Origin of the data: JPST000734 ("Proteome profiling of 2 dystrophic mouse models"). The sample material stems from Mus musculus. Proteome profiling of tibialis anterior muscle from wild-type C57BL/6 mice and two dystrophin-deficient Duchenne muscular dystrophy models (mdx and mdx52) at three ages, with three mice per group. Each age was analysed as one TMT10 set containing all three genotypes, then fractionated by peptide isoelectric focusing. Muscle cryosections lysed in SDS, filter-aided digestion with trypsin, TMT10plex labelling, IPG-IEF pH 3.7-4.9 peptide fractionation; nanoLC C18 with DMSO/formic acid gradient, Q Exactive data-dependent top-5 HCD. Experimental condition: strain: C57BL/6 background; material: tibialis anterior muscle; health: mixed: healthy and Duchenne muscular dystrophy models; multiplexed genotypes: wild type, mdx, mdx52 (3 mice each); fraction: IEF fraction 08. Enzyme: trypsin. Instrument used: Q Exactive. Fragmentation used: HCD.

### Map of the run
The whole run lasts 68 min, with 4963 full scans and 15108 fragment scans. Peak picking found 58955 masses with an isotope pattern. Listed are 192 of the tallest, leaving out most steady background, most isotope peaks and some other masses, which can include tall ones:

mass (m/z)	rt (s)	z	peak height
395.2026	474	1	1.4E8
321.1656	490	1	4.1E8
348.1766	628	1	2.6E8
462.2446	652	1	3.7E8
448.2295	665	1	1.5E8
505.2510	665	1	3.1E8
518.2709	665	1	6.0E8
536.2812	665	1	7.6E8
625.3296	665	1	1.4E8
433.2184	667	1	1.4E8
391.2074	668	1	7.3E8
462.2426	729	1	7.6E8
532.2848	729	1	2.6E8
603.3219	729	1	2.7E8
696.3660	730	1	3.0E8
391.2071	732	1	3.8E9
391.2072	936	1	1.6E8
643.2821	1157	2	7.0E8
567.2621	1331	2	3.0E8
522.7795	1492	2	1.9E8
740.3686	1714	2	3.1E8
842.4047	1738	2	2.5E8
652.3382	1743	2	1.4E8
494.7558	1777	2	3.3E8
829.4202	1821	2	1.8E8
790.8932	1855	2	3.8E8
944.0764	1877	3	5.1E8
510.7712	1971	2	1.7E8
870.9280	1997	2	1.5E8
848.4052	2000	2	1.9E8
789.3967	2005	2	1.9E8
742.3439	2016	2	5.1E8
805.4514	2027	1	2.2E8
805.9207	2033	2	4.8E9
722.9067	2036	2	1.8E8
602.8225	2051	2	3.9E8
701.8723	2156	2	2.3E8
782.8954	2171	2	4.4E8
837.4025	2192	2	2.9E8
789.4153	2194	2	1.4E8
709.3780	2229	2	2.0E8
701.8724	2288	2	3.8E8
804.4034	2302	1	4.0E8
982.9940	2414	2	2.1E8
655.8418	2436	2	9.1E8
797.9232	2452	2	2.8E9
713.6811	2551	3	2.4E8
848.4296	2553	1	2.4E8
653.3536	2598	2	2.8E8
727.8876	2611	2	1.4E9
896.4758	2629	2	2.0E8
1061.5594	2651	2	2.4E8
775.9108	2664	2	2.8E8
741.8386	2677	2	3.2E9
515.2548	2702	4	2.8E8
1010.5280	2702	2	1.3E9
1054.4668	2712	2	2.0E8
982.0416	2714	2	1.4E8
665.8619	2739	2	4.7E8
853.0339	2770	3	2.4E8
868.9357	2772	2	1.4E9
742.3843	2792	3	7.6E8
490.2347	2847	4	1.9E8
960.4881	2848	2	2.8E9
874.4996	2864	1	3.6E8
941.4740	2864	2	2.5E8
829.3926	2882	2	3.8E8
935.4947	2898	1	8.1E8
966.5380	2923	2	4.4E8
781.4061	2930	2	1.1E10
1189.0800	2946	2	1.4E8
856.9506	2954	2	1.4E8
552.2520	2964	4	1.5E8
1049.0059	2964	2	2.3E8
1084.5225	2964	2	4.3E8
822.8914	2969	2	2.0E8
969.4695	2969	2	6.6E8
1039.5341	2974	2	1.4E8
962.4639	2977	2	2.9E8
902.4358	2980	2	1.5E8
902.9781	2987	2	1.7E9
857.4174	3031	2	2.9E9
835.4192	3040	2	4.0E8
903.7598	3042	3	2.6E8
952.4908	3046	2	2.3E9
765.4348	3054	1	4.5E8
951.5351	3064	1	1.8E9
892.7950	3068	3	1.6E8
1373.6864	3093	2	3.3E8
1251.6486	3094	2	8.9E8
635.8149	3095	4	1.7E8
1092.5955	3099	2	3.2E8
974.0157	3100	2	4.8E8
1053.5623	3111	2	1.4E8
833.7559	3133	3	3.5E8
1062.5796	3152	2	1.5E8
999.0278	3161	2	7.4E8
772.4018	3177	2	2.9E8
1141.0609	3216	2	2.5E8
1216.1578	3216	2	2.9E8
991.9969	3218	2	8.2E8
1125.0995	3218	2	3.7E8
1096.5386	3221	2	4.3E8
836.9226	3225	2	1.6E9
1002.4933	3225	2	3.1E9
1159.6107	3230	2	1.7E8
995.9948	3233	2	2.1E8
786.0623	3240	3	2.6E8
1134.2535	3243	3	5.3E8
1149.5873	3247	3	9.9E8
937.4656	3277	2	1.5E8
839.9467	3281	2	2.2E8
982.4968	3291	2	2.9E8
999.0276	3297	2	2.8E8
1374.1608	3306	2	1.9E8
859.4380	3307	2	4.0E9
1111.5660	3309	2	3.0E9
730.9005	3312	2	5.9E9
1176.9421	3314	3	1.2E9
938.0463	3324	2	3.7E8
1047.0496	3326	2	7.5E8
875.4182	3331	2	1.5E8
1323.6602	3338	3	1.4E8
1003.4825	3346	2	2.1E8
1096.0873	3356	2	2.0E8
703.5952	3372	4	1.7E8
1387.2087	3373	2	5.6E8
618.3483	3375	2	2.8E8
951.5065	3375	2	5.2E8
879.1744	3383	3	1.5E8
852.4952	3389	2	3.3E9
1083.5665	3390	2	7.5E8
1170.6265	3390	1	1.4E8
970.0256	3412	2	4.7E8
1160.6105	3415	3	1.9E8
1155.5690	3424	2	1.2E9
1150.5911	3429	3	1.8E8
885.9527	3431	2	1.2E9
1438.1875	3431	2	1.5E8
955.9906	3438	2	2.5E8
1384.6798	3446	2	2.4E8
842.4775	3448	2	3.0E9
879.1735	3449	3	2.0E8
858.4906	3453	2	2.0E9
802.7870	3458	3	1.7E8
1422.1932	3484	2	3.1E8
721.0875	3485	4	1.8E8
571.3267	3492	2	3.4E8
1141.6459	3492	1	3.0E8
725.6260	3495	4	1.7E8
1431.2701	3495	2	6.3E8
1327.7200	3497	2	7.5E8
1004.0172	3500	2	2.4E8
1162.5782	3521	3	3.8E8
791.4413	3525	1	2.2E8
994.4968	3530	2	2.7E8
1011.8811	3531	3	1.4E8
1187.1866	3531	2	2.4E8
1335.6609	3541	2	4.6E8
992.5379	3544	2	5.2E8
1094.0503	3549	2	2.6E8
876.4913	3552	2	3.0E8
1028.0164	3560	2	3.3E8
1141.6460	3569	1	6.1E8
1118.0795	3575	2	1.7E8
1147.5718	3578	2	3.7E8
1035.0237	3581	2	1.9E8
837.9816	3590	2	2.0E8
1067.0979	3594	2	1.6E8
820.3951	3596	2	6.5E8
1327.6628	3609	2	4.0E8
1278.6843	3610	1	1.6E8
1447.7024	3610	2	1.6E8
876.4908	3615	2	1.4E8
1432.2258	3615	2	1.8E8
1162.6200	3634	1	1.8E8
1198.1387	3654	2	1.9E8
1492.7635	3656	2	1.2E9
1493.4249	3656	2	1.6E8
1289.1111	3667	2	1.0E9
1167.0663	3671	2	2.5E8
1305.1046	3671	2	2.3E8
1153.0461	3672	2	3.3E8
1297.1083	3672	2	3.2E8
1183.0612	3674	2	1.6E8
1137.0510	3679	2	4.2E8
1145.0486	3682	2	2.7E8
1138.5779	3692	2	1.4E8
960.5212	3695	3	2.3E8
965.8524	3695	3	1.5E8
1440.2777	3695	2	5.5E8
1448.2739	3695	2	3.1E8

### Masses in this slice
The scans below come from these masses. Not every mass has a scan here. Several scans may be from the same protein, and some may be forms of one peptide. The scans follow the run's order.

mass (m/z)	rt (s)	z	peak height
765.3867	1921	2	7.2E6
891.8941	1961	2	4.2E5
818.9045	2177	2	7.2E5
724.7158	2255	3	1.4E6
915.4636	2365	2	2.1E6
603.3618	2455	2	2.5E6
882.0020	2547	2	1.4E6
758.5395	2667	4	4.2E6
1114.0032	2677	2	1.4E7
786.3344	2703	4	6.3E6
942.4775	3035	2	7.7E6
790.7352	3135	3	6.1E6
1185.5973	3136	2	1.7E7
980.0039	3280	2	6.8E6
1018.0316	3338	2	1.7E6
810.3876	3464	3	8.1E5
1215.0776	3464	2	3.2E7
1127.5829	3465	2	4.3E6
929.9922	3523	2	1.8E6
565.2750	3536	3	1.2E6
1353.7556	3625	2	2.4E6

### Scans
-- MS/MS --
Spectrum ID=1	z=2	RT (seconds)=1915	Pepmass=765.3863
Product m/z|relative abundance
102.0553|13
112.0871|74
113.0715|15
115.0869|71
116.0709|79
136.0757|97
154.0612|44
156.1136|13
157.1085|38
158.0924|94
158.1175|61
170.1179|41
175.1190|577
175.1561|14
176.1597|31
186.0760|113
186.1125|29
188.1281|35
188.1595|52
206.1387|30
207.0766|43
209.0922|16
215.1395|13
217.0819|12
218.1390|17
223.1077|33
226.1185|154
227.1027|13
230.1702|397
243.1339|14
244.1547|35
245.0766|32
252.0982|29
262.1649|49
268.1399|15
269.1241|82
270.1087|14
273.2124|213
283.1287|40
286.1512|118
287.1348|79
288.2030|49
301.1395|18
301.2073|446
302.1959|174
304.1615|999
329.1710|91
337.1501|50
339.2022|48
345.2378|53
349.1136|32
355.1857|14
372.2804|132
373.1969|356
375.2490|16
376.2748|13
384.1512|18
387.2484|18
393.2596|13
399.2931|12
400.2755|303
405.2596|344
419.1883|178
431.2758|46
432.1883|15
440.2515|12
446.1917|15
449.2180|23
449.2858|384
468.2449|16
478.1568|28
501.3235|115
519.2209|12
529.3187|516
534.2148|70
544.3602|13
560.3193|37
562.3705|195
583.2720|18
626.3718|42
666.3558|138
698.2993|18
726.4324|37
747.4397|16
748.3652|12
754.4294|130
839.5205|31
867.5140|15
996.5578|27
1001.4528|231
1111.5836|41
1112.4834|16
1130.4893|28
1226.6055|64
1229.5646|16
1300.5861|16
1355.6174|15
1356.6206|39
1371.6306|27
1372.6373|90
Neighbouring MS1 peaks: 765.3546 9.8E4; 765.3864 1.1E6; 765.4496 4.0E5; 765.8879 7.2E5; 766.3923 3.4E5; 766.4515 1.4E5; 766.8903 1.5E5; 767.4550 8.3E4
Fragment ions: 175.1190: y1+, 304.1615: y2+, 419.1883: y3+, 534.2148: y4+, 1001.4528: y8+, 1130.4893: y9+, 1229.5646: y10+, 301.2073: b1+, 400.2755: b2+, 529.3187: b3+, 626.3718: b4+, 754.4294: b5+, 867.5140: b6+, 996.5578: b7+, 1111.5836: b8+, 1226.6055: b9+, 157.1085: y1-H2O+, 158.0924: y1-NH3+, 286.1512: y2-H2O+, 287.1348: y2-NH3+, 1112.4834: y9-H2O+, 273.2124: a1+, 372.2804: a2+, 501.3235: a3+, 726.4324: a5+, 839.5205: a6+, 209.0922: int(EP-H2O), 215.1395: int(LE-CO), 217.0819: int(ED-CO), 226.1185: int(PQ), 227.1027: int(EP), 243.1339: int(LE), 245.0766: int(ED), 339.2022: int(PQL), 468.2449: int(EPQL), 583.2720: int(PQLED), 698.2993: int(PQLEDD), 102.0553: imm. E, 112.0871: imm. R-NH3, 230.1702: cleaved tag
Proposed peptide: [TMT6plex]-AVEPQLEDDER (prob. 99%)
From: Phospholipid transfer protein (Pltp, P55065)

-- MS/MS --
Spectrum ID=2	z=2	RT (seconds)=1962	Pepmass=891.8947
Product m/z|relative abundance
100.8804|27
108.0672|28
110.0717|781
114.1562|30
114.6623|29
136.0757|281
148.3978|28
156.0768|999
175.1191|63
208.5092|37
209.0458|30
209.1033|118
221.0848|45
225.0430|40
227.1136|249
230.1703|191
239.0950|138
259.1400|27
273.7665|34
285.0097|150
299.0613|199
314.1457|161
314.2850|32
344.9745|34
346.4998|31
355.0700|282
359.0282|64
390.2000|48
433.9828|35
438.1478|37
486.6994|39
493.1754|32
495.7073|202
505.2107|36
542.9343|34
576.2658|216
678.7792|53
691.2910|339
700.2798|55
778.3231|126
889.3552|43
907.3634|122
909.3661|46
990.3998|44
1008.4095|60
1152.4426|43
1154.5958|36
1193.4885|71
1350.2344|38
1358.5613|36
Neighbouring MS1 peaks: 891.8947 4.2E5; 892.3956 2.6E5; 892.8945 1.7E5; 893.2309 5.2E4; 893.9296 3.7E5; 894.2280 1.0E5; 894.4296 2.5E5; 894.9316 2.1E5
Fragment ions: 156.0768: y1+, 227.1136: y2+, 314.1457: y3+, 390.2000: b1+, 576.2658: b3+, 691.2910: b4+, 778.3231: b5+, 907.3634: b6+, 1008.4095: b7+, 1193.4885: b9+, 209.1033: y2-H2O+, 889.3552: b6-H2O+, 990.3998: b7-H2O+, 110.0717: imm. H, 136.0757: imm. Y, 230.1703: cleaved tag
Proposed peptide: [TMT6plex]-C[Carbamidomethyl]ADDSETANYISAH (prob. 99%)
From: E3 ubiquitin-protein ligase ARIH2 (Arih2, Q9Z1K6)

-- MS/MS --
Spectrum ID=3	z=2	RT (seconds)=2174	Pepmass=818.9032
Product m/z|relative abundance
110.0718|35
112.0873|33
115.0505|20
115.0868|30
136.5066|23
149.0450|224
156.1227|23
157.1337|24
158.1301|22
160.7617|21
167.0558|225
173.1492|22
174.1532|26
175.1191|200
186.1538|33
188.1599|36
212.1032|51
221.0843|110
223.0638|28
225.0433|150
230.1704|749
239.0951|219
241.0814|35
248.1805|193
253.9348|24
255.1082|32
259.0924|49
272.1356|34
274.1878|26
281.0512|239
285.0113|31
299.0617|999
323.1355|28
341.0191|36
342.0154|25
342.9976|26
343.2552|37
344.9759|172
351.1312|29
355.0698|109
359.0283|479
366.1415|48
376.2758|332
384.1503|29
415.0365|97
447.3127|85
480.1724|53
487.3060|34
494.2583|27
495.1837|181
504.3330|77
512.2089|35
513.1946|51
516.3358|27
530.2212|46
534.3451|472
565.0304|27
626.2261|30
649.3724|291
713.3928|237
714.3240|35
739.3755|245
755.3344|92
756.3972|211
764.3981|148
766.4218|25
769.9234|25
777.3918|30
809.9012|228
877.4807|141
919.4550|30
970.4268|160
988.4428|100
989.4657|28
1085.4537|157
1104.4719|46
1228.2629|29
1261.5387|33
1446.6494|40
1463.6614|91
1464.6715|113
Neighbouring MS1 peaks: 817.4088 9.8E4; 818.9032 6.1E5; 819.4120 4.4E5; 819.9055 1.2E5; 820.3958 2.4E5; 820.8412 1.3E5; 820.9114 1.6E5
Fragment ions: nothing assigned
Proposed peptide: not identified

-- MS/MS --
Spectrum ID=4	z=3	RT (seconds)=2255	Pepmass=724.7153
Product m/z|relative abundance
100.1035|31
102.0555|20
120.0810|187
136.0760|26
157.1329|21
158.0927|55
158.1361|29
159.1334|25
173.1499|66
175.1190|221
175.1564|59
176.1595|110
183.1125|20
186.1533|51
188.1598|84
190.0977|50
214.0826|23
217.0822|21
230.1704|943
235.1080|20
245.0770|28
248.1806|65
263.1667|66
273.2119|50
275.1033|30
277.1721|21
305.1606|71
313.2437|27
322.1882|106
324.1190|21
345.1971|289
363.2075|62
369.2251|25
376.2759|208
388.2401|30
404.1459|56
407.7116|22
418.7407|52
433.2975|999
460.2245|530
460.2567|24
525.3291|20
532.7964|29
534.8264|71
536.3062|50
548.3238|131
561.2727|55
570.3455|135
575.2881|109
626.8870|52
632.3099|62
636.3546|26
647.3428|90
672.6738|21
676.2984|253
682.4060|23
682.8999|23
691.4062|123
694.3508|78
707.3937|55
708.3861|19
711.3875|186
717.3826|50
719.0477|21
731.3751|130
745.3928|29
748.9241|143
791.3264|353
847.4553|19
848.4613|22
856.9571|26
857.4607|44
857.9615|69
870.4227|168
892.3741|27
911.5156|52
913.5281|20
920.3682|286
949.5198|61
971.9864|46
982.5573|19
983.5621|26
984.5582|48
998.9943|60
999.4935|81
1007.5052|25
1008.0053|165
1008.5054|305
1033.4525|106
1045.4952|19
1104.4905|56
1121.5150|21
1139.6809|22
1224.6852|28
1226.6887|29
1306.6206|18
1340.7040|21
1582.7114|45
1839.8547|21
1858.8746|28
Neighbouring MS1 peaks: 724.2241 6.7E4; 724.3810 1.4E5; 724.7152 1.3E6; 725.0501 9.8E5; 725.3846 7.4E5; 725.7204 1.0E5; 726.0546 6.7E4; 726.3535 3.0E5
Fragment ions: 376.2759: y1+, 433.2975: y2+, 548.3238: y3+, 711.3875: y4+, 534.8264: y5++, 1139.6809: y6+, 570.3455: y6++, 626.8870: y7++, 691.4062: y8++, 748.9241: y9++, 856.9571: y11++, 345.1971: b1+, 460.2245: b2+, 561.2727: b3+, 676.2984: b4+, 791.3264: b5+, 920.3682: b6+, 1033.4525: b7+, 1104.4905: b8+, 731.3751: b9++, 870.4227: b11++, 682.4060: y8-H2O++, 682.8999: y8-NH3++, 892.3741: a6+, 217.0822: int(DT), 245.0770: int(DE), 636.3546: int(K[TMT6plex]YD), 707.3937: int(AK[TMT6plex]YD), 102.0555: imm. E, 136.0760: imm. Y, 230.1704: cleaved tag, 857.4607: y11++ M+1, 857.9615: y11++ M+2
Proposed peptide: [TMT6plex]-DDTDDEIAK[TMT6plex]YDGK[TMT6plex] (prob. 99%)
From: Calnexin (Canx, P35564)

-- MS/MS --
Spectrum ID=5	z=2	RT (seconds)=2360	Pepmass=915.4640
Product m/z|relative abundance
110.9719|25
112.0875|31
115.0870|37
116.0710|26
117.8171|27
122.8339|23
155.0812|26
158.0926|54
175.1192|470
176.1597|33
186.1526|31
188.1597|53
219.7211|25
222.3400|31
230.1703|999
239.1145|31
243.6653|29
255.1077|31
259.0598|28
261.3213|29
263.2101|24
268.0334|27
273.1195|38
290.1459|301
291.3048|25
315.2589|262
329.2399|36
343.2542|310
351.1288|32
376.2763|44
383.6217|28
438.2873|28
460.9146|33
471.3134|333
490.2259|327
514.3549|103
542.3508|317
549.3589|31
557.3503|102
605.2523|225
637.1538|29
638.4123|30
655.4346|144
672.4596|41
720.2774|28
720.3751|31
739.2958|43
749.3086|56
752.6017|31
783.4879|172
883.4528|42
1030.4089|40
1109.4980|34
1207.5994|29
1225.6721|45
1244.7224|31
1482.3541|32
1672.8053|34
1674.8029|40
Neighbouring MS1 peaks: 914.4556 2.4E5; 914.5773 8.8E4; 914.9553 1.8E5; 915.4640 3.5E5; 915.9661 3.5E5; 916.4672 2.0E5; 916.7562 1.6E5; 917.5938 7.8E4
Fragment ions: 175.1192: y1+, 290.1459: y2+, 490.2259: y4+, 605.2523: y5+, 720.2774: y6+, 343.2542: b1+, 471.3134: b2+, 542.3508: b3+, 655.4346: b4+, 783.4879: b5+, 1225.6721: b9+, 158.0926: y1-NH3+, 273.1195: y2-NH3+, 1030.4089: y9-NH3+, 638.4123: b4-NH3+, 315.2589: a1+, 514.3549: a3+, 112.0875: imm. R-NH3, 230.1703: cleaved tag
Proposed peptide: [TMT6plex]-IQALQQQADDAEDR (prob. 99%)
From: Tropomyosin alpha-4 chain (Tpm4, Q6IRU2)

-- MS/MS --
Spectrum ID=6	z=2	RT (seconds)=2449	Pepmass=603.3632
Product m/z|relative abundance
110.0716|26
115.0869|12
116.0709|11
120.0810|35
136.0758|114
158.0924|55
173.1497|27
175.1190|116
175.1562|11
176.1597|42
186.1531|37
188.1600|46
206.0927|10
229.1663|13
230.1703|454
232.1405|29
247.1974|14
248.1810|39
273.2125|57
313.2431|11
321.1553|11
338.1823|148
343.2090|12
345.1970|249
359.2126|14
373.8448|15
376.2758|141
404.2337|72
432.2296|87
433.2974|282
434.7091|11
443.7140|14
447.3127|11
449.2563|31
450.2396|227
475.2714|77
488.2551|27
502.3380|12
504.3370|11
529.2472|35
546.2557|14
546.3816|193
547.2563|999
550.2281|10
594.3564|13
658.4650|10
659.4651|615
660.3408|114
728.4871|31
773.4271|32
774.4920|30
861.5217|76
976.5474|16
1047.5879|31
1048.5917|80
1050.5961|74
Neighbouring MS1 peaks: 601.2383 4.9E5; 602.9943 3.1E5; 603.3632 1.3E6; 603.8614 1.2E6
Fragment ions: 376.2758: y1+, 433.2974: y2+, 546.3816: y3+, 659.4651: y4+, 774.4920: y5+, 861.5217: y6+, 345.1970: b1+, 432.2296: b2+, 547.2563: b3+, 660.3408: b4+, 773.4271: b5+, 529.2472: b3-H2O+, 404.2337: a2+, 594.3564: prec-H2O++, 230.1703: cleaved tag
Proposed peptide: [TMT6plex]-DSDILGK[TMT6plex] (prob. 99%)
From: 10 kDa heat shock protein, mitochondrial (Hspe1, Q64433)

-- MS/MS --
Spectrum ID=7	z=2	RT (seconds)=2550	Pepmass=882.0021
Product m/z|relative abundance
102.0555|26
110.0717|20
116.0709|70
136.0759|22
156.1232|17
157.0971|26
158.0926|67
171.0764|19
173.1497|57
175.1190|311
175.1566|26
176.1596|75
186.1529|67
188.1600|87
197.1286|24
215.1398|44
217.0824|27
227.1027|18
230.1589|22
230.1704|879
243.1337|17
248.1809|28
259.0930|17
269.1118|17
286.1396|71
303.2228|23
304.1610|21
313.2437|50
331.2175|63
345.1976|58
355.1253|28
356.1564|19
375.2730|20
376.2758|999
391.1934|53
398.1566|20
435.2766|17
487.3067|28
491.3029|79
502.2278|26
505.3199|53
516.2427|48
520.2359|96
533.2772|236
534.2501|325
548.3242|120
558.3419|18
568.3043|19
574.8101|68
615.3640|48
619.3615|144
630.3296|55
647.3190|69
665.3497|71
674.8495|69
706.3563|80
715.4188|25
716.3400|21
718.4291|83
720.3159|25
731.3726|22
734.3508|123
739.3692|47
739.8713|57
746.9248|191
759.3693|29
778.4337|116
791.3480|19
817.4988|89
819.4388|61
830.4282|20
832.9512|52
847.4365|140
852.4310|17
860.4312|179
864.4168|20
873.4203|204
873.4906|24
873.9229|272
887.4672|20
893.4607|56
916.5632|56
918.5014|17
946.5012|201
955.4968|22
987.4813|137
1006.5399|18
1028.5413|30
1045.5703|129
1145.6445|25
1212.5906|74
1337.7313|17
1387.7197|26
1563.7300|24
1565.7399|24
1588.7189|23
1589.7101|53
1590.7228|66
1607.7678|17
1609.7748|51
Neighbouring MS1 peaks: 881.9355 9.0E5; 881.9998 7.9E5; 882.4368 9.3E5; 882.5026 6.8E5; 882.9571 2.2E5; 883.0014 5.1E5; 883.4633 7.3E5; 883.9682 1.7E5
Fragment ions: 376.2758: y1+, 491.3029: y2+, 548.3242: y3+, 619.3615: y4+, 718.4291: y5+, 817.4988: y6+, 916.5632: y7+, 331.2175: b1+, 533.2772: b3+, 647.3190: b4+, 734.3508: b5+, 847.4365: b6+, 946.5012: b7+, 1045.5703: b8+, 1387.7197: b12+, 716.3400: b5-H2O+, 1028.5413: b8-NH3+, 303.2228: a1+, 706.3563: a5+, 819.4388: a6+, 873.4906: prec-NH3++, 230.1704: cleaved tag
Proposed peptide: [TMT6plex]-TSDNSIVVVAGN[Deamidated]K[TMT6plex] (prob. 99%)
From: Myosin-binding protein C, fast-type (Mybpc2, Q5XKE0)

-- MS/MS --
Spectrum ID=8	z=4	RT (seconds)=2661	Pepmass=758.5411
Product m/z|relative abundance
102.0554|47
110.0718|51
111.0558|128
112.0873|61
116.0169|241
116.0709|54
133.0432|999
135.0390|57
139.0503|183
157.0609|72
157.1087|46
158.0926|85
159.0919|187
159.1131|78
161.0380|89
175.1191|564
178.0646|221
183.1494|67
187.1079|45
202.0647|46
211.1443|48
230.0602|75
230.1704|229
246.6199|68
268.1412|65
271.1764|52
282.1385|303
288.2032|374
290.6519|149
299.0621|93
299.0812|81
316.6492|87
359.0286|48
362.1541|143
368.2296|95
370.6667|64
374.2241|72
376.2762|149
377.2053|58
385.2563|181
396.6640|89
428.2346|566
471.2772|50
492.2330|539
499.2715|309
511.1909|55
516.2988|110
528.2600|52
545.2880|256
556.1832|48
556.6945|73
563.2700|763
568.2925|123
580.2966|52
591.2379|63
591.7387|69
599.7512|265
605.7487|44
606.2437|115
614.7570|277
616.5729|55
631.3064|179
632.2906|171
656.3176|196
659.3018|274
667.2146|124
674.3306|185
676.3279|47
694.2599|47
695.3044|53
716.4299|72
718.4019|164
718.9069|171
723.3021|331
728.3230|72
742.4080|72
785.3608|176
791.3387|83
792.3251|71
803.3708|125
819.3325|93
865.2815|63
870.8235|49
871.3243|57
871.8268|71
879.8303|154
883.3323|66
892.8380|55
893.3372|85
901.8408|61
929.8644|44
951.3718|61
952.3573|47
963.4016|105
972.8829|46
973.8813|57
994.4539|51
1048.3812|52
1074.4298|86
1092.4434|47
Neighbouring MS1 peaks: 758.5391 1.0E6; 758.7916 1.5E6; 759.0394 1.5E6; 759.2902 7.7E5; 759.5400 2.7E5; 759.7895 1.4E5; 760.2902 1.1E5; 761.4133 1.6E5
Fragment ions: 175.1191: y1+, 288.2032: y2+, 385.2563: y3+, 545.2880: y4+, 674.3306: y5+, 803.3708: y6+, 963.4016: y7+, 1092.4434: y8+, 901.8408: y15++, 377.2053: b1+, 492.2330: b2+, 563.2700: b3+, 723.3021: b4+, 883.3323: b5+, 157.1087: y1-H2O+, 158.0926: y1-NH3+, 271.1764: y2-NH3+, 368.2296: y3-NH3+, 528.2600: y4-NH3+, 656.3176: y5-H2O+, 785.3608: y6-H2O+, 1074.4298: y8-H2O+, 892.8380: y15-H2O++, 893.3372: y15-NH3++, 428.2346: b2-CH4SO+, 499.2715: b3-CH4SO+, 659.3018: b4-CH4SO+, 819.3325: b5-CH4SO+, 695.3044: a4+, 102.0554: imm. E, 112.0873: imm. R-NH3, 133.0432: imm. C(cam), 159.0919: imm. W, 230.1704: cleaved tag
Proposed peptide: [TMT6plex]-M[Oxidation]DAC[Carbamidomethyl]C[Carbamidomethyl]C[Carbamidomethyl]SVGAAWGTEEC[Carbamidomethyl]EEC[Carbamidomethyl]PLR with a potassium ion in place of a proton (+37.956 Da) (unlocalised) (prob. 90%)
From: Fibrillin-1 (Fbn1, Q61554)

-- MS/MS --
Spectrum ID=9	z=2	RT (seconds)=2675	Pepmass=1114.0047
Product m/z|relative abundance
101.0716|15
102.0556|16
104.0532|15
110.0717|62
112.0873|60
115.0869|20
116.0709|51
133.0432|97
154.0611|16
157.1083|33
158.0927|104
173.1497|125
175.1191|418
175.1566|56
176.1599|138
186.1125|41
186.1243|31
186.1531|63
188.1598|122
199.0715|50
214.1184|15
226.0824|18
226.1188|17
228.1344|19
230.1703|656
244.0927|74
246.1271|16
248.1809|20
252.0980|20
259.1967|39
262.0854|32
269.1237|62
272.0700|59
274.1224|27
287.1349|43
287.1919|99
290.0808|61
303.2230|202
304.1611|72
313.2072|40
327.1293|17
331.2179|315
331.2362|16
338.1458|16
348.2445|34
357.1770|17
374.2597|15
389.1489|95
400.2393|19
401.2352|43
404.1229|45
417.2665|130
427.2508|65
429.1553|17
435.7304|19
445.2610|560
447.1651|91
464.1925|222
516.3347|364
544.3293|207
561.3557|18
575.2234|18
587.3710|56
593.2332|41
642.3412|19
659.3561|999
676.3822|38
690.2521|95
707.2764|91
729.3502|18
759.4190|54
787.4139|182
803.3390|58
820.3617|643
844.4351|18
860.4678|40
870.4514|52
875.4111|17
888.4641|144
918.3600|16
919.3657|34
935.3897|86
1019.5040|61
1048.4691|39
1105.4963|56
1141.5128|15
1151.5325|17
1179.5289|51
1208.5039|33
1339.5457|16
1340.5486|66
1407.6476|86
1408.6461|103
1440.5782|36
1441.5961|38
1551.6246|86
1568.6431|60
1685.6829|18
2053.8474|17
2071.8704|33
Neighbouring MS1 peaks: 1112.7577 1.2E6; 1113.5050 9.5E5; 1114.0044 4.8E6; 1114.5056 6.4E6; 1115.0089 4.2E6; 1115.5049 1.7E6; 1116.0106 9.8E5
Fragment ions: 175.1191: y1+, 304.1611: y2+, 464.1925: y3+, 593.2332: y4+, 707.2764: y5+, 820.3617: y6+, 935.3897: y7+, 1048.4691: y8+, 1208.5039: y9+, 1339.5457: y10+, 1568.6431: y12+, 331.2179: b1+, 445.2610: b2+, 544.3293: b3+, 659.3561: b4+, 787.4139: b5+, 888.4641: b6+, 1019.5040: b7+, 1179.5289: b8+, 1407.6476: b10+, 157.1083: y1-H2O+, 158.0927: y1-NH3+, 287.1349: y2-NH3+, 447.1651: y3-NH3+, 575.2234: y4-H2O+, 690.2521: y5-NH3+, 803.3390: y6-NH3+, 918.3600: y7-NH3+, 1551.6246: y12-NH3+, 427.2508: b2-H2O+, 870.4514: b6-H2O+, 303.2230: a1+, 417.2665: a2+, 516.3347: a3+, 759.4190: a5+, 860.4678: a6+, 1151.5325: a8+, 1105.4963: prec-NH3++, 186.1243: int(NV-CO), 214.1184: int(NV), 228.1344: int(IN), 244.0927: int(DQ), 246.1271: int(C[Carbamidomethyl]L-CO), 262.0854: int(EC[Carbamidomethyl]-CO), 272.0700: int(EC[Carbamidomethyl]-H2O), 274.1224: int(C[Carbamidomethyl]L), 290.0808: int(EC[Carbamidomethyl]), 357.1770: int(INE), 389.1489: int(C[Carbamidomethyl]LD), 404.1229: int(NEC[Carbamidomethyl]), 101.0716: imm. Q, 102.0556: imm. E, 104.0532: imm. M, 112.0873: imm. R-NH3, 133.0432: imm. C(cam), 230.1703: cleaved tag, 1408.6461: b10+ M+1
Proposed peptide: [TMT6plex]-TNVDQTMC[Carbamidomethyl]LDINEC[Carbamidomethyl]ER (prob. 99%)
From: Fibrillin-1 (Fbn1, Q61554)

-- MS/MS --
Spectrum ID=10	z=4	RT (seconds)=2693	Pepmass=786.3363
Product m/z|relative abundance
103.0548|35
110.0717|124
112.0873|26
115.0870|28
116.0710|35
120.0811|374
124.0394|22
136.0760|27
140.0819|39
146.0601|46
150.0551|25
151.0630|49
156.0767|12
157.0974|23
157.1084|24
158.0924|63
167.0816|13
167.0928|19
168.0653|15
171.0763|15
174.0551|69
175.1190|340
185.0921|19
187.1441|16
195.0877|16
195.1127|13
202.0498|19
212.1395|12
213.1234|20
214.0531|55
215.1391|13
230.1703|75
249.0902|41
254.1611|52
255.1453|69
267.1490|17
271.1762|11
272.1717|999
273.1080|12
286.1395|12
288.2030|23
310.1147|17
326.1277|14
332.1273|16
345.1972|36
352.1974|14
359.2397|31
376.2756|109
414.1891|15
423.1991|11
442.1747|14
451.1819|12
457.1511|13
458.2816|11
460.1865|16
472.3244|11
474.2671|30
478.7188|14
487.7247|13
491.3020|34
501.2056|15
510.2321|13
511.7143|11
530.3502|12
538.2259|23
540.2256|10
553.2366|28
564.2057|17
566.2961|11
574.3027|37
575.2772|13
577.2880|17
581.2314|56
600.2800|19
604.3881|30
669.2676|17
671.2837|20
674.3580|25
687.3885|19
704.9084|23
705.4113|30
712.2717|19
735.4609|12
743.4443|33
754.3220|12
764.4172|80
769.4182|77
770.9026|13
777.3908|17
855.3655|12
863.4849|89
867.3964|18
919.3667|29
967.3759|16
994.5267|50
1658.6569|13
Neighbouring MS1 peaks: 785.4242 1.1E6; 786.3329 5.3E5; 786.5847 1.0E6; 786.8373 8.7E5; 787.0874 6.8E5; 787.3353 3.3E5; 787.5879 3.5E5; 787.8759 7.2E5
Fragment ions: nothing assigned
Proposed peptide: no reliable match

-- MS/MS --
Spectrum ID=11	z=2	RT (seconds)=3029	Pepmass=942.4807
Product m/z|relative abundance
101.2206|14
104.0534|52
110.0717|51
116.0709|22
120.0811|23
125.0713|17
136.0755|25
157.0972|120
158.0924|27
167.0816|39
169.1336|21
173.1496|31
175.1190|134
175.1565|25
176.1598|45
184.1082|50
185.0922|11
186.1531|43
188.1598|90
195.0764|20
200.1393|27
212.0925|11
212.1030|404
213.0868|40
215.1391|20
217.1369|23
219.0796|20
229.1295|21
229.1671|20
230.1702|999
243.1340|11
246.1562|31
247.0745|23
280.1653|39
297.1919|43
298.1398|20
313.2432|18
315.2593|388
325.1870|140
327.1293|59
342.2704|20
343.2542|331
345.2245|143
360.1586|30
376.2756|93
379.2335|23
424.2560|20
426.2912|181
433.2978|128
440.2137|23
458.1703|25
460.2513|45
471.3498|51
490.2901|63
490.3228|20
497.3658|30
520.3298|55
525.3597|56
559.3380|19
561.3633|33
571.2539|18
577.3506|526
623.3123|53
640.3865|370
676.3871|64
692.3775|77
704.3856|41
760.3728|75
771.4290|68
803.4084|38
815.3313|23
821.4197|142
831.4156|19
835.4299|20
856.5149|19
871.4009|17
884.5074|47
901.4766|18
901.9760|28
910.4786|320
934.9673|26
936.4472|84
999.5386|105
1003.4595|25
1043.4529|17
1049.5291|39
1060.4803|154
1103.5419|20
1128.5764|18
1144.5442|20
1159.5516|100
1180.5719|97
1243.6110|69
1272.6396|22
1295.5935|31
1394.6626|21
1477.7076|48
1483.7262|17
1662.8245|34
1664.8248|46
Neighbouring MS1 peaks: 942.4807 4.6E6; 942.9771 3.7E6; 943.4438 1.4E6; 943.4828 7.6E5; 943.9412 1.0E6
Fragment ions: 376.2756: y1+, 433.2978: y2+, 520.3298: y3+, 577.3506: y4+, 692.3775: y5+, 821.4197: y6+, 936.4472: y7+, 1049.5291: y8+, 1180.5719: y9+, 1295.5935: y10+, 1394.6626: y11+, 343.2542: b1+, 490.2901: b2+, 704.3856: b4+, 835.4299: b5+, 559.3380: y4-H2O+, 803.4084: y6-H2O+, 1477.7076: y12-CH4SO+, 426.2912: b2-CH4SO+, 525.3597: b3-CH4SO+, 640.3865: b4-CH4SO+, 771.4290: b5-CH4SO+, 884.5074: b6-CH4SO+, 999.5386: b7-CH4SO+, 1128.5764: b8-CH4SO+, 1243.6110: b9-CH4SO+, 315.2593: a1+, 561.3633: a3+, 676.3871: a4+, 910.4786: prec-CH4SO++, 360.1586: int(DML), 104.0534: imm. M, 230.1702: cleaved tag
Proposed peptide: [TMT6plex]-IM[Oxidation]VDMLDEDGSGK[TMT6plex] (prob. 99%)
From: Calpain-2 catalytic subunit (Capn2, O08529)

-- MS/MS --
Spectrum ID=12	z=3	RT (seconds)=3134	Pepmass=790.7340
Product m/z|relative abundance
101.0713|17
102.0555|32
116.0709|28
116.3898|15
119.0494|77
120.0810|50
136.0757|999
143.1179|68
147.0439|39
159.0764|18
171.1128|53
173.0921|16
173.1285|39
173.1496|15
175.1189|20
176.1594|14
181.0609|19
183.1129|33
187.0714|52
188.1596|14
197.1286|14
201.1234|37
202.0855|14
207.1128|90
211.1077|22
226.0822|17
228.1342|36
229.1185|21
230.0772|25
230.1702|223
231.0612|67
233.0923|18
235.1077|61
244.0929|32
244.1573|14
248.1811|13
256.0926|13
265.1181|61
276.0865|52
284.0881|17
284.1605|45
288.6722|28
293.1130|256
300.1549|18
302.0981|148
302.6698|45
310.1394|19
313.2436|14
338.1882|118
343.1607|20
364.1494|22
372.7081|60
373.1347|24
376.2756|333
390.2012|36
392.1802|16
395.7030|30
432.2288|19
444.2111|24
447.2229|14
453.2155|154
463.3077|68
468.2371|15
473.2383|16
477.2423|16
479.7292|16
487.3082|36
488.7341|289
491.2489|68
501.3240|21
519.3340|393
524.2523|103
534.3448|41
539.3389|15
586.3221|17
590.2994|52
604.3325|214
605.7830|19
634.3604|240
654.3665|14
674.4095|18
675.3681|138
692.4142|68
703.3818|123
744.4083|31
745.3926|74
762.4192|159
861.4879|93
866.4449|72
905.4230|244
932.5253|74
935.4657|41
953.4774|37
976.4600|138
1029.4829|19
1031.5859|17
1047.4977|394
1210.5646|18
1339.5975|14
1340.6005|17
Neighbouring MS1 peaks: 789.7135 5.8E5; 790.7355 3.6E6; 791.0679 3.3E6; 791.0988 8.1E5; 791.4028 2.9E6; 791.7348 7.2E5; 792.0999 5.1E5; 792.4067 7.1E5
Fragment ions: 376.2756: y1+, 519.3340: y2+, 634.3604: y3+, 762.4192: y4+, 861.4879: y5+, 932.5253: y6+, 1031.5859: y7+, 390.2012: b1+, 491.2489: b2+, 604.3325: b3+, 675.3681: b4+, 905.4230: b6+, 976.4600: b7+, 1047.4977: b8+, 1210.5646: b9+, 1339.5975: b10+, 501.3240: y2-H2O+, 744.4083: y4-H2O+, 745.3926: y4-NH3+, 372.7081: y4-H2O++, 473.2383: b2-H2O+, 586.3221: b3-H2O+, 1029.4829: b8-H2O+, 143.1179: int(VA-CO), 159.0764: int(AD-CO), 171.1128: int(VA), 187.0714: int(AD), 201.1234: int(EV-CO), 207.1128: int(AY-CO), 211.1077: int(EV-H2O), 228.1342: int(VQ), 229.1185: int(EV), 231.0612: int(DD), 235.1077: int(AY), 244.0929: int(QD), 265.1181: int(YE-CO), 293.1130: int(YE), 300.1549: int(LAD), 302.0981: int(ADD), 343.1607: int(VQD), 364.1494: int(AYE), 373.1347: int(ADDA), 392.1802: int(YEV), 101.0713: imm. Q, 102.0555: imm. E, 136.0757: imm. Y, 230.1702: cleaved tag, 1340.6005: b10+ M+1
Proposed peptide: [TMT6plex]-C[Carbamidomethyl]TLADDAAYEVAVQDE[Methyl]K[TMT6plex] (prob. 90%)
From: Myosin-binding protein C, fast-type (Mybpc2, Q5XKE0)

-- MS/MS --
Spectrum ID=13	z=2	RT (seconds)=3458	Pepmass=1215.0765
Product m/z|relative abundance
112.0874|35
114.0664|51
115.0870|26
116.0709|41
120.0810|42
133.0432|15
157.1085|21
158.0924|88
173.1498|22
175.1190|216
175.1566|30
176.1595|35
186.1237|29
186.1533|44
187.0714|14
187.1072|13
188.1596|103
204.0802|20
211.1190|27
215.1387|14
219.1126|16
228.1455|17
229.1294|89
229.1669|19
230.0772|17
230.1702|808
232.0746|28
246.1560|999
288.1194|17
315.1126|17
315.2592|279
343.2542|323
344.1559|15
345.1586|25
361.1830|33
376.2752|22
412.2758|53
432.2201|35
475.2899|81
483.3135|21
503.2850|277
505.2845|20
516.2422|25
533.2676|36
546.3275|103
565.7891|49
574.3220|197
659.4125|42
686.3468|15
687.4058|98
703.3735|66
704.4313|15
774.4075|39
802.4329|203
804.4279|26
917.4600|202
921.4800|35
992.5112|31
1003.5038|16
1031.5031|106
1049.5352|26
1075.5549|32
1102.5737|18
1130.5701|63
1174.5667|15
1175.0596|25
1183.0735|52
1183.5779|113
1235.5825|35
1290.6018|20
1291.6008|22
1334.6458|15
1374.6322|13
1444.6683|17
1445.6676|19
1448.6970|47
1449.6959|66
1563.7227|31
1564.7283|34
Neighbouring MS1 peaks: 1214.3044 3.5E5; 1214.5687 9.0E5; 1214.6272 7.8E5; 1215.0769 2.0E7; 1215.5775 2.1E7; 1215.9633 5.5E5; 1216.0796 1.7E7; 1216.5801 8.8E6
Fragment ions: 175.1190: y1+, 246.1560: y2+, 361.1830: y3+, 432.2201: y4+, 533.2676: y5+, 703.3735: y7+, 774.4075: y8+, 921.4800: y9+, 992.5112: y10+, 343.2542: b1+, 503.2850: b2+, 574.3220: b3+, 687.4058: b4+, 802.4329: b5+, 917.4600: b6+, 1031.5031: b7+, 1130.5701: b8+, 1290.6018: b9+, 157.1085: y1-H2O+, 158.0924: y1-NH3+, 228.1455: y2-H2O+, 229.1294: y2-NH3+, 344.1559: y3-NH3+, 516.2422: y5-NH3+, 686.3468: y7-NH3+, 1075.5549: y11-CH4SO+, 1235.5825: y12-CH4SO+, 1334.6458: y13-CH4SO+, 1448.6970: y14-CH4SO+, 1563.7227: y15-CH4SO+, 1444.6683: b11-CH4SO+, 315.2592: a1+, 475.2899: a2+, 546.3275: a3+, 659.4125: a4+, 1003.5038: a7+, 1102.5737: a8+, 1183.0735: prec-CH4SO++, 187.0714: int(AD), 204.0802: int(C[Carbamidomethyl]A-CO), 215.1387: int(LT), 219.1126: int(AF), 230.0772: int(DN), 232.0746: int(C[Carbamidomethyl]A), 288.1194: int(TAD), 345.1586: int(C[Carbamidomethyl]AL), 112.0874: imm. R-NH3, 120.0810: imm. F, 133.0432: imm. C(cam), 230.1702: cleaved tag, 1183.5779: prec-CH4SO++ M+1, 1291.6008: b9+ M+1, 1445.6676: b11-CH4SO+ M+1, 1449.6959: y14-CH4SO+ M+1, 1564.7283: y15-CH4SO+ M+1
Proposed peptide: [TMT6plex]-IC[Carbamidomethyl]ALDDNVC[Carbamidomethyl]M[Oxidation]AFAGLTADAR (prob. 99%)
From: Proteasome subunit alpha type-7 (Psma7, Q9Z2U0)

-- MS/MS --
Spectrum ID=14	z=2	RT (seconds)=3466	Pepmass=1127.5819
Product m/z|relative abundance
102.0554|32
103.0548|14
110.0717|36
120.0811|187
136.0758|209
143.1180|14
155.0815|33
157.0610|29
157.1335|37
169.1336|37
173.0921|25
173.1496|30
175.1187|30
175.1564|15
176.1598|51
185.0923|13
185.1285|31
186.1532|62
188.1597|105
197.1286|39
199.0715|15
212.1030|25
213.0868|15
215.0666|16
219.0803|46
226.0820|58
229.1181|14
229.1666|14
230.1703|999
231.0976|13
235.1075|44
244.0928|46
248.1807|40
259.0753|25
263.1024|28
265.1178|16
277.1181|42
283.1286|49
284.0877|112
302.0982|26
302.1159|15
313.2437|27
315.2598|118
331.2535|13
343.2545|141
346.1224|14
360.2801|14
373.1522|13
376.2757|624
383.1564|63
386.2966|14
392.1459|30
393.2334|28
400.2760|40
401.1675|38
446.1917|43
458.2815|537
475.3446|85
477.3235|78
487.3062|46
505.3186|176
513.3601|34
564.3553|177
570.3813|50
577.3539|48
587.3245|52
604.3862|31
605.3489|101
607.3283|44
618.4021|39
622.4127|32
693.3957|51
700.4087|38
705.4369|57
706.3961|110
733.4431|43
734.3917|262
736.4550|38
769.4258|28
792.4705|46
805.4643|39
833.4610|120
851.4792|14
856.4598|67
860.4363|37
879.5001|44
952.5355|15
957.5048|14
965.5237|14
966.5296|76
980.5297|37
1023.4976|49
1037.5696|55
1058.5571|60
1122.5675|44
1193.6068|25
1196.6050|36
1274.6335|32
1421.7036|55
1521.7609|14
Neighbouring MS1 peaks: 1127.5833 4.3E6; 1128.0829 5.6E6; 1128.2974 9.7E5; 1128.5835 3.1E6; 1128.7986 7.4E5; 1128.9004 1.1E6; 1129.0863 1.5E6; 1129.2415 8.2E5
Fragment ions: 376.2757: y1+, 477.3235: y2+, 564.3553: y3+, 693.3957: y4+, 856.4598: y5+, 957.5048: y6+, 1058.5571: y7+, 1274.6335: y9+, 1421.7036: y10+, 343.2545: b1+, 458.2815: b2+, 605.3489: b3+, 734.3917: b4+, 833.4610: b5+, 980.5297: b6+, 1196.6050: b8+, 315.2598: a1+, 577.3539: a3+, 706.3961: a4+, 805.4643: a5+, 952.5355: a6+, 229.1181: int(EV), 235.1075: int(N[Deamidated]F-CO), 263.1024: int(N[Deamidated]F), 265.1178: int(TY), 277.1181: int(FE), 392.1459: int(N[Deamidated]FE), 102.0554: imm. E, 120.0811: imm. F, 136.0758: imm. Y, 230.1703: cleaved tag
Proposed peptide: [TMT6plex]-IN[Deamidated]FEVFTDTTYESTK[TMT6plex] (prob. 99%)
From: Myosin-binding protein C, fast-type (Mybpc2, Q5XKE0)

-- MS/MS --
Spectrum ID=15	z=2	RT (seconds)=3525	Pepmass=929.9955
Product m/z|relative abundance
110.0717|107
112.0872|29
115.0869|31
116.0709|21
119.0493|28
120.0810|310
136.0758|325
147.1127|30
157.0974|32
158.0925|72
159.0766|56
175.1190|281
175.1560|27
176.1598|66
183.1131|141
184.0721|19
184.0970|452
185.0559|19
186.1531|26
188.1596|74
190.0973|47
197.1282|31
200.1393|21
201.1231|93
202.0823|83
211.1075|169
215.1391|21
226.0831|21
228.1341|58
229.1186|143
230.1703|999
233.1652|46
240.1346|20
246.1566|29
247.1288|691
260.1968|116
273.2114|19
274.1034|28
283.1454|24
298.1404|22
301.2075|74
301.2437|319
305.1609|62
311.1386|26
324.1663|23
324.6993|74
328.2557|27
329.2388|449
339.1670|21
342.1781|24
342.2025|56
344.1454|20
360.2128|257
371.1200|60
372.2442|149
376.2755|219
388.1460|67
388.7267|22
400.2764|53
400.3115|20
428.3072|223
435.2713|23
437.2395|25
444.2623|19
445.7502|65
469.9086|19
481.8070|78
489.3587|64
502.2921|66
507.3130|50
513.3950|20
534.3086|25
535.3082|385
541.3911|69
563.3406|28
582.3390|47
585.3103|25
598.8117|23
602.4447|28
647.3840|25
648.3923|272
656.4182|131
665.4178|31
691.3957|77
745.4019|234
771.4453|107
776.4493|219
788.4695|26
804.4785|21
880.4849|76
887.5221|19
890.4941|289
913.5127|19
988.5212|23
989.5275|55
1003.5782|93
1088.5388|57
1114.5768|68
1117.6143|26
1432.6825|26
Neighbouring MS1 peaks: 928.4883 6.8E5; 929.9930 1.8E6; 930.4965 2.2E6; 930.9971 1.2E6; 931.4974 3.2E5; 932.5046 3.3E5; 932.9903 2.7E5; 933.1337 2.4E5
Fragment ions: 175.1190: y1+, 435.2713: y3+, 582.3390: y4+, 745.4019: y5+, 1088.5388: y7+, 329.2388: b1+, 428.3072: b2+, 541.3911: b3+, 656.4182: b4+, 771.4453: b5+, 1114.5768: b7+, 158.0925: y1-NH3+, 305.1609: y2-NH3+, 301.2437: a1+, 400.3115: a2+, 513.3950: a3+, 344.1454: int(LDD), 112.0872: imm. R-NH3, 120.0810: imm. F, 136.0758: imm. Y, 230.1703: cleaved tag
Proposed peptide: [TMT6plex]-VVLDDK[Succinyl]DYFLFR (prob. 90%)
From: 10 kDa heat shock protein, mitochondrial (Hspe1, Q64433)

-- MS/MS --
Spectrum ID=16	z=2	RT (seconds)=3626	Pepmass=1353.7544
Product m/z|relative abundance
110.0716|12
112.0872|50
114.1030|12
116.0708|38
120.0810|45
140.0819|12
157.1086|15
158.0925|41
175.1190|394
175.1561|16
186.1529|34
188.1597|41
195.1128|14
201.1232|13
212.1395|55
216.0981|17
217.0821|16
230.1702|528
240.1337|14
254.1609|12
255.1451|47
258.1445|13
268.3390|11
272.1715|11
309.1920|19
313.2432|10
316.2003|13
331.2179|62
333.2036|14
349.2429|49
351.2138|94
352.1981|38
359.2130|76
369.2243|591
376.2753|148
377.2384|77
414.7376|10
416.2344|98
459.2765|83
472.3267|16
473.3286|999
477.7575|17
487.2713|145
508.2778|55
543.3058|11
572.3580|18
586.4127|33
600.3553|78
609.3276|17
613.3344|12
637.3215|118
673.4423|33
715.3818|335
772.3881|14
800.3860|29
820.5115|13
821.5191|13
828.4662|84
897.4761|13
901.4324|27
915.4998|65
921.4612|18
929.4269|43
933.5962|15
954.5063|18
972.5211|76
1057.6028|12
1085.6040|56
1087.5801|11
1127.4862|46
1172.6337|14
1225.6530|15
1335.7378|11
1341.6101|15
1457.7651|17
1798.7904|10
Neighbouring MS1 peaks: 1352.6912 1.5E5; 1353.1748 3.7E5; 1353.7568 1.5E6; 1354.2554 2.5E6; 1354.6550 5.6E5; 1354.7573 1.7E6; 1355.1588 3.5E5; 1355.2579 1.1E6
Fragment ions: 376.2753: y1+, 473.3286: y2+, 586.4127: y3+, 673.4423: y4+, 820.5115: y5+, 933.5962: y6+, 359.2130: b1+, 416.2344: b2+, 487.2713: b3+, 600.3553: b4+, 715.3818: b5+, 828.4662: b6+, 915.4998: b7+, 972.5211: b8+, 1085.6040: b9+, 1172.6337: b10+, 1457.7651: b13+, 954.5063: b8-H2O+, 1225.6530: b11-H2O+, 331.2179: a1+, 459.2765: a3+, 572.3580: a4+, 1057.6028: a9+, 201.1232: int(LS), 216.0981: int(SQ), 217.0821: int(DT), 240.1337: int(LSG-H2O), 258.1445: int(LSG), 120.0810: imm. F, 230.1702: cleaved tag, 821.5191: y5+ M+1
Proposed peptide: [TMT6plex]-EGALDLSGLSAVDTSQLFSIPK[TMT6plex] (prob. 99%)
From: Phosphoenolpyruvate carboxykinase [GTP], mitochondrial (Pck2, Q8BH04)
Probably co-isolated: [TMT6plex]-FMEYEM[Oxidation]DLTFVGVVGM[Oxidation]LDPPR, charge 2, m/z 1354.16; its peaks: 175.1190: y1+, 272.1715: y2+, 369.2243: y3+, 508.2778: b2+, 637.3215: b3+, 800.3860: b4+, 929.4269: b5+

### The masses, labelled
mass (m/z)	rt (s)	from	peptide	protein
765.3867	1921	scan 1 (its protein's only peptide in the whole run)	[TMT6plex]-AVEPQLEDDER	Pltp (rests on one peptide)
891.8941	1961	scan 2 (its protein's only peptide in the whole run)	[TMT6plex]-C[Carbamidomethyl]ADDSETANYISAH	Arih2 (rests on one peptide)
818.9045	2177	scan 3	unknown	-
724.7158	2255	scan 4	[TMT6plex]-DDTDDEIAK[TMT6plex]YDGK[TMT6plex]	Canx
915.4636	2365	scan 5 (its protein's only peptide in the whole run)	[TMT6plex]-IQALQQQADDAEDR	Tpm4 (rests on one peptide)
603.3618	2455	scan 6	[TMT6plex]-DSDILGK[TMT6plex]	Hspe1
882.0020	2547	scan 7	[TMT6plex]-TSDNSIVVVAGN[Deamidated]K[TMT6plex]	Mybpc2
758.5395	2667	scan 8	[TMT6plex]-M[Oxidation]DAC[Carbamidomethyl]C[Carbamidomethyl]C[Carbamidomethyl]SVGAAWGTEEC[Carbamidomethyl]EEC[Carbamidomethyl]PLR with a potassium ion in place of a proton (+37.956 Da); the site is not settled	Fbn1
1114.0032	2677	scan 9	[TMT6plex]-TNVDQTMC[Carbamidomethyl]LDINEC[Carbamidomethyl]ER	Fbn1
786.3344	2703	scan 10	unknown	-
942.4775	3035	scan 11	[TMT6plex]-IM[Oxidation]VDMLDEDGSGK[TMT6plex]	Capn2
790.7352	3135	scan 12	[TMT6plex]-C[Carbamidomethyl]TLADDAAYEVAVQDE[Methyl]K[TMT6plex]	Mybpc2
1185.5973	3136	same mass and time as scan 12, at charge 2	[TMT6plex]-C[Carbamidomethyl]TLADDAAYEVAVQDE[Methyl]K[TMT6plex]	Mybpc2
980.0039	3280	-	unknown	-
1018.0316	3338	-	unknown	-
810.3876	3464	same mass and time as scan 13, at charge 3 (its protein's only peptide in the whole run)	[TMT6plex]-IC[Carbamidomethyl]ALDDNVC[Carbamidomethyl]M[Oxidation]AFAGLTADAR	Psma7 (rests on one peptide)
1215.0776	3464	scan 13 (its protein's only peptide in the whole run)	[TMT6plex]-IC[Carbamidomethyl]ALDDNVC[Carbamidomethyl]M[Oxidation]AFAGLTADAR	Psma7 (rests on one peptide)
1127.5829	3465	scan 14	[TMT6plex]-IN[Deamidated]FEVFTDTTYESTK[TMT6plex]	Mybpc2
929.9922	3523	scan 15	[TMT6plex]-VVLDDK[Succinyl]DYFLFR	Hspe1
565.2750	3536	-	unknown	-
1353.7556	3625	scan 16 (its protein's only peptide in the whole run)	[TMT6plex]-EGALDLSGLSAVDTSQLFSIPK[TMT6plex]	Pck2 (rests on one peptide)

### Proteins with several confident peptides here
- Scans 6 and 15: 2 peptides of 10 kDa heat shock protein, mitochondrial (Hspe1, Q64433). These scans cover residues 81-99 of its 102 residues.
- Scans 7, 12 and 14: 3 peptides of Myosin-binding protein C, fast-type (Mybpc2, Q5XKE0). These scans cover residues 313-329, 544-556 and 683-697 of its 1136 residues.
- Scans 8 and 9: 2 peptides of Fibrillin-1 (Fbn1, Q61554). These scans cover residues 979-1001 and 1884-1899 of its 2873 residues.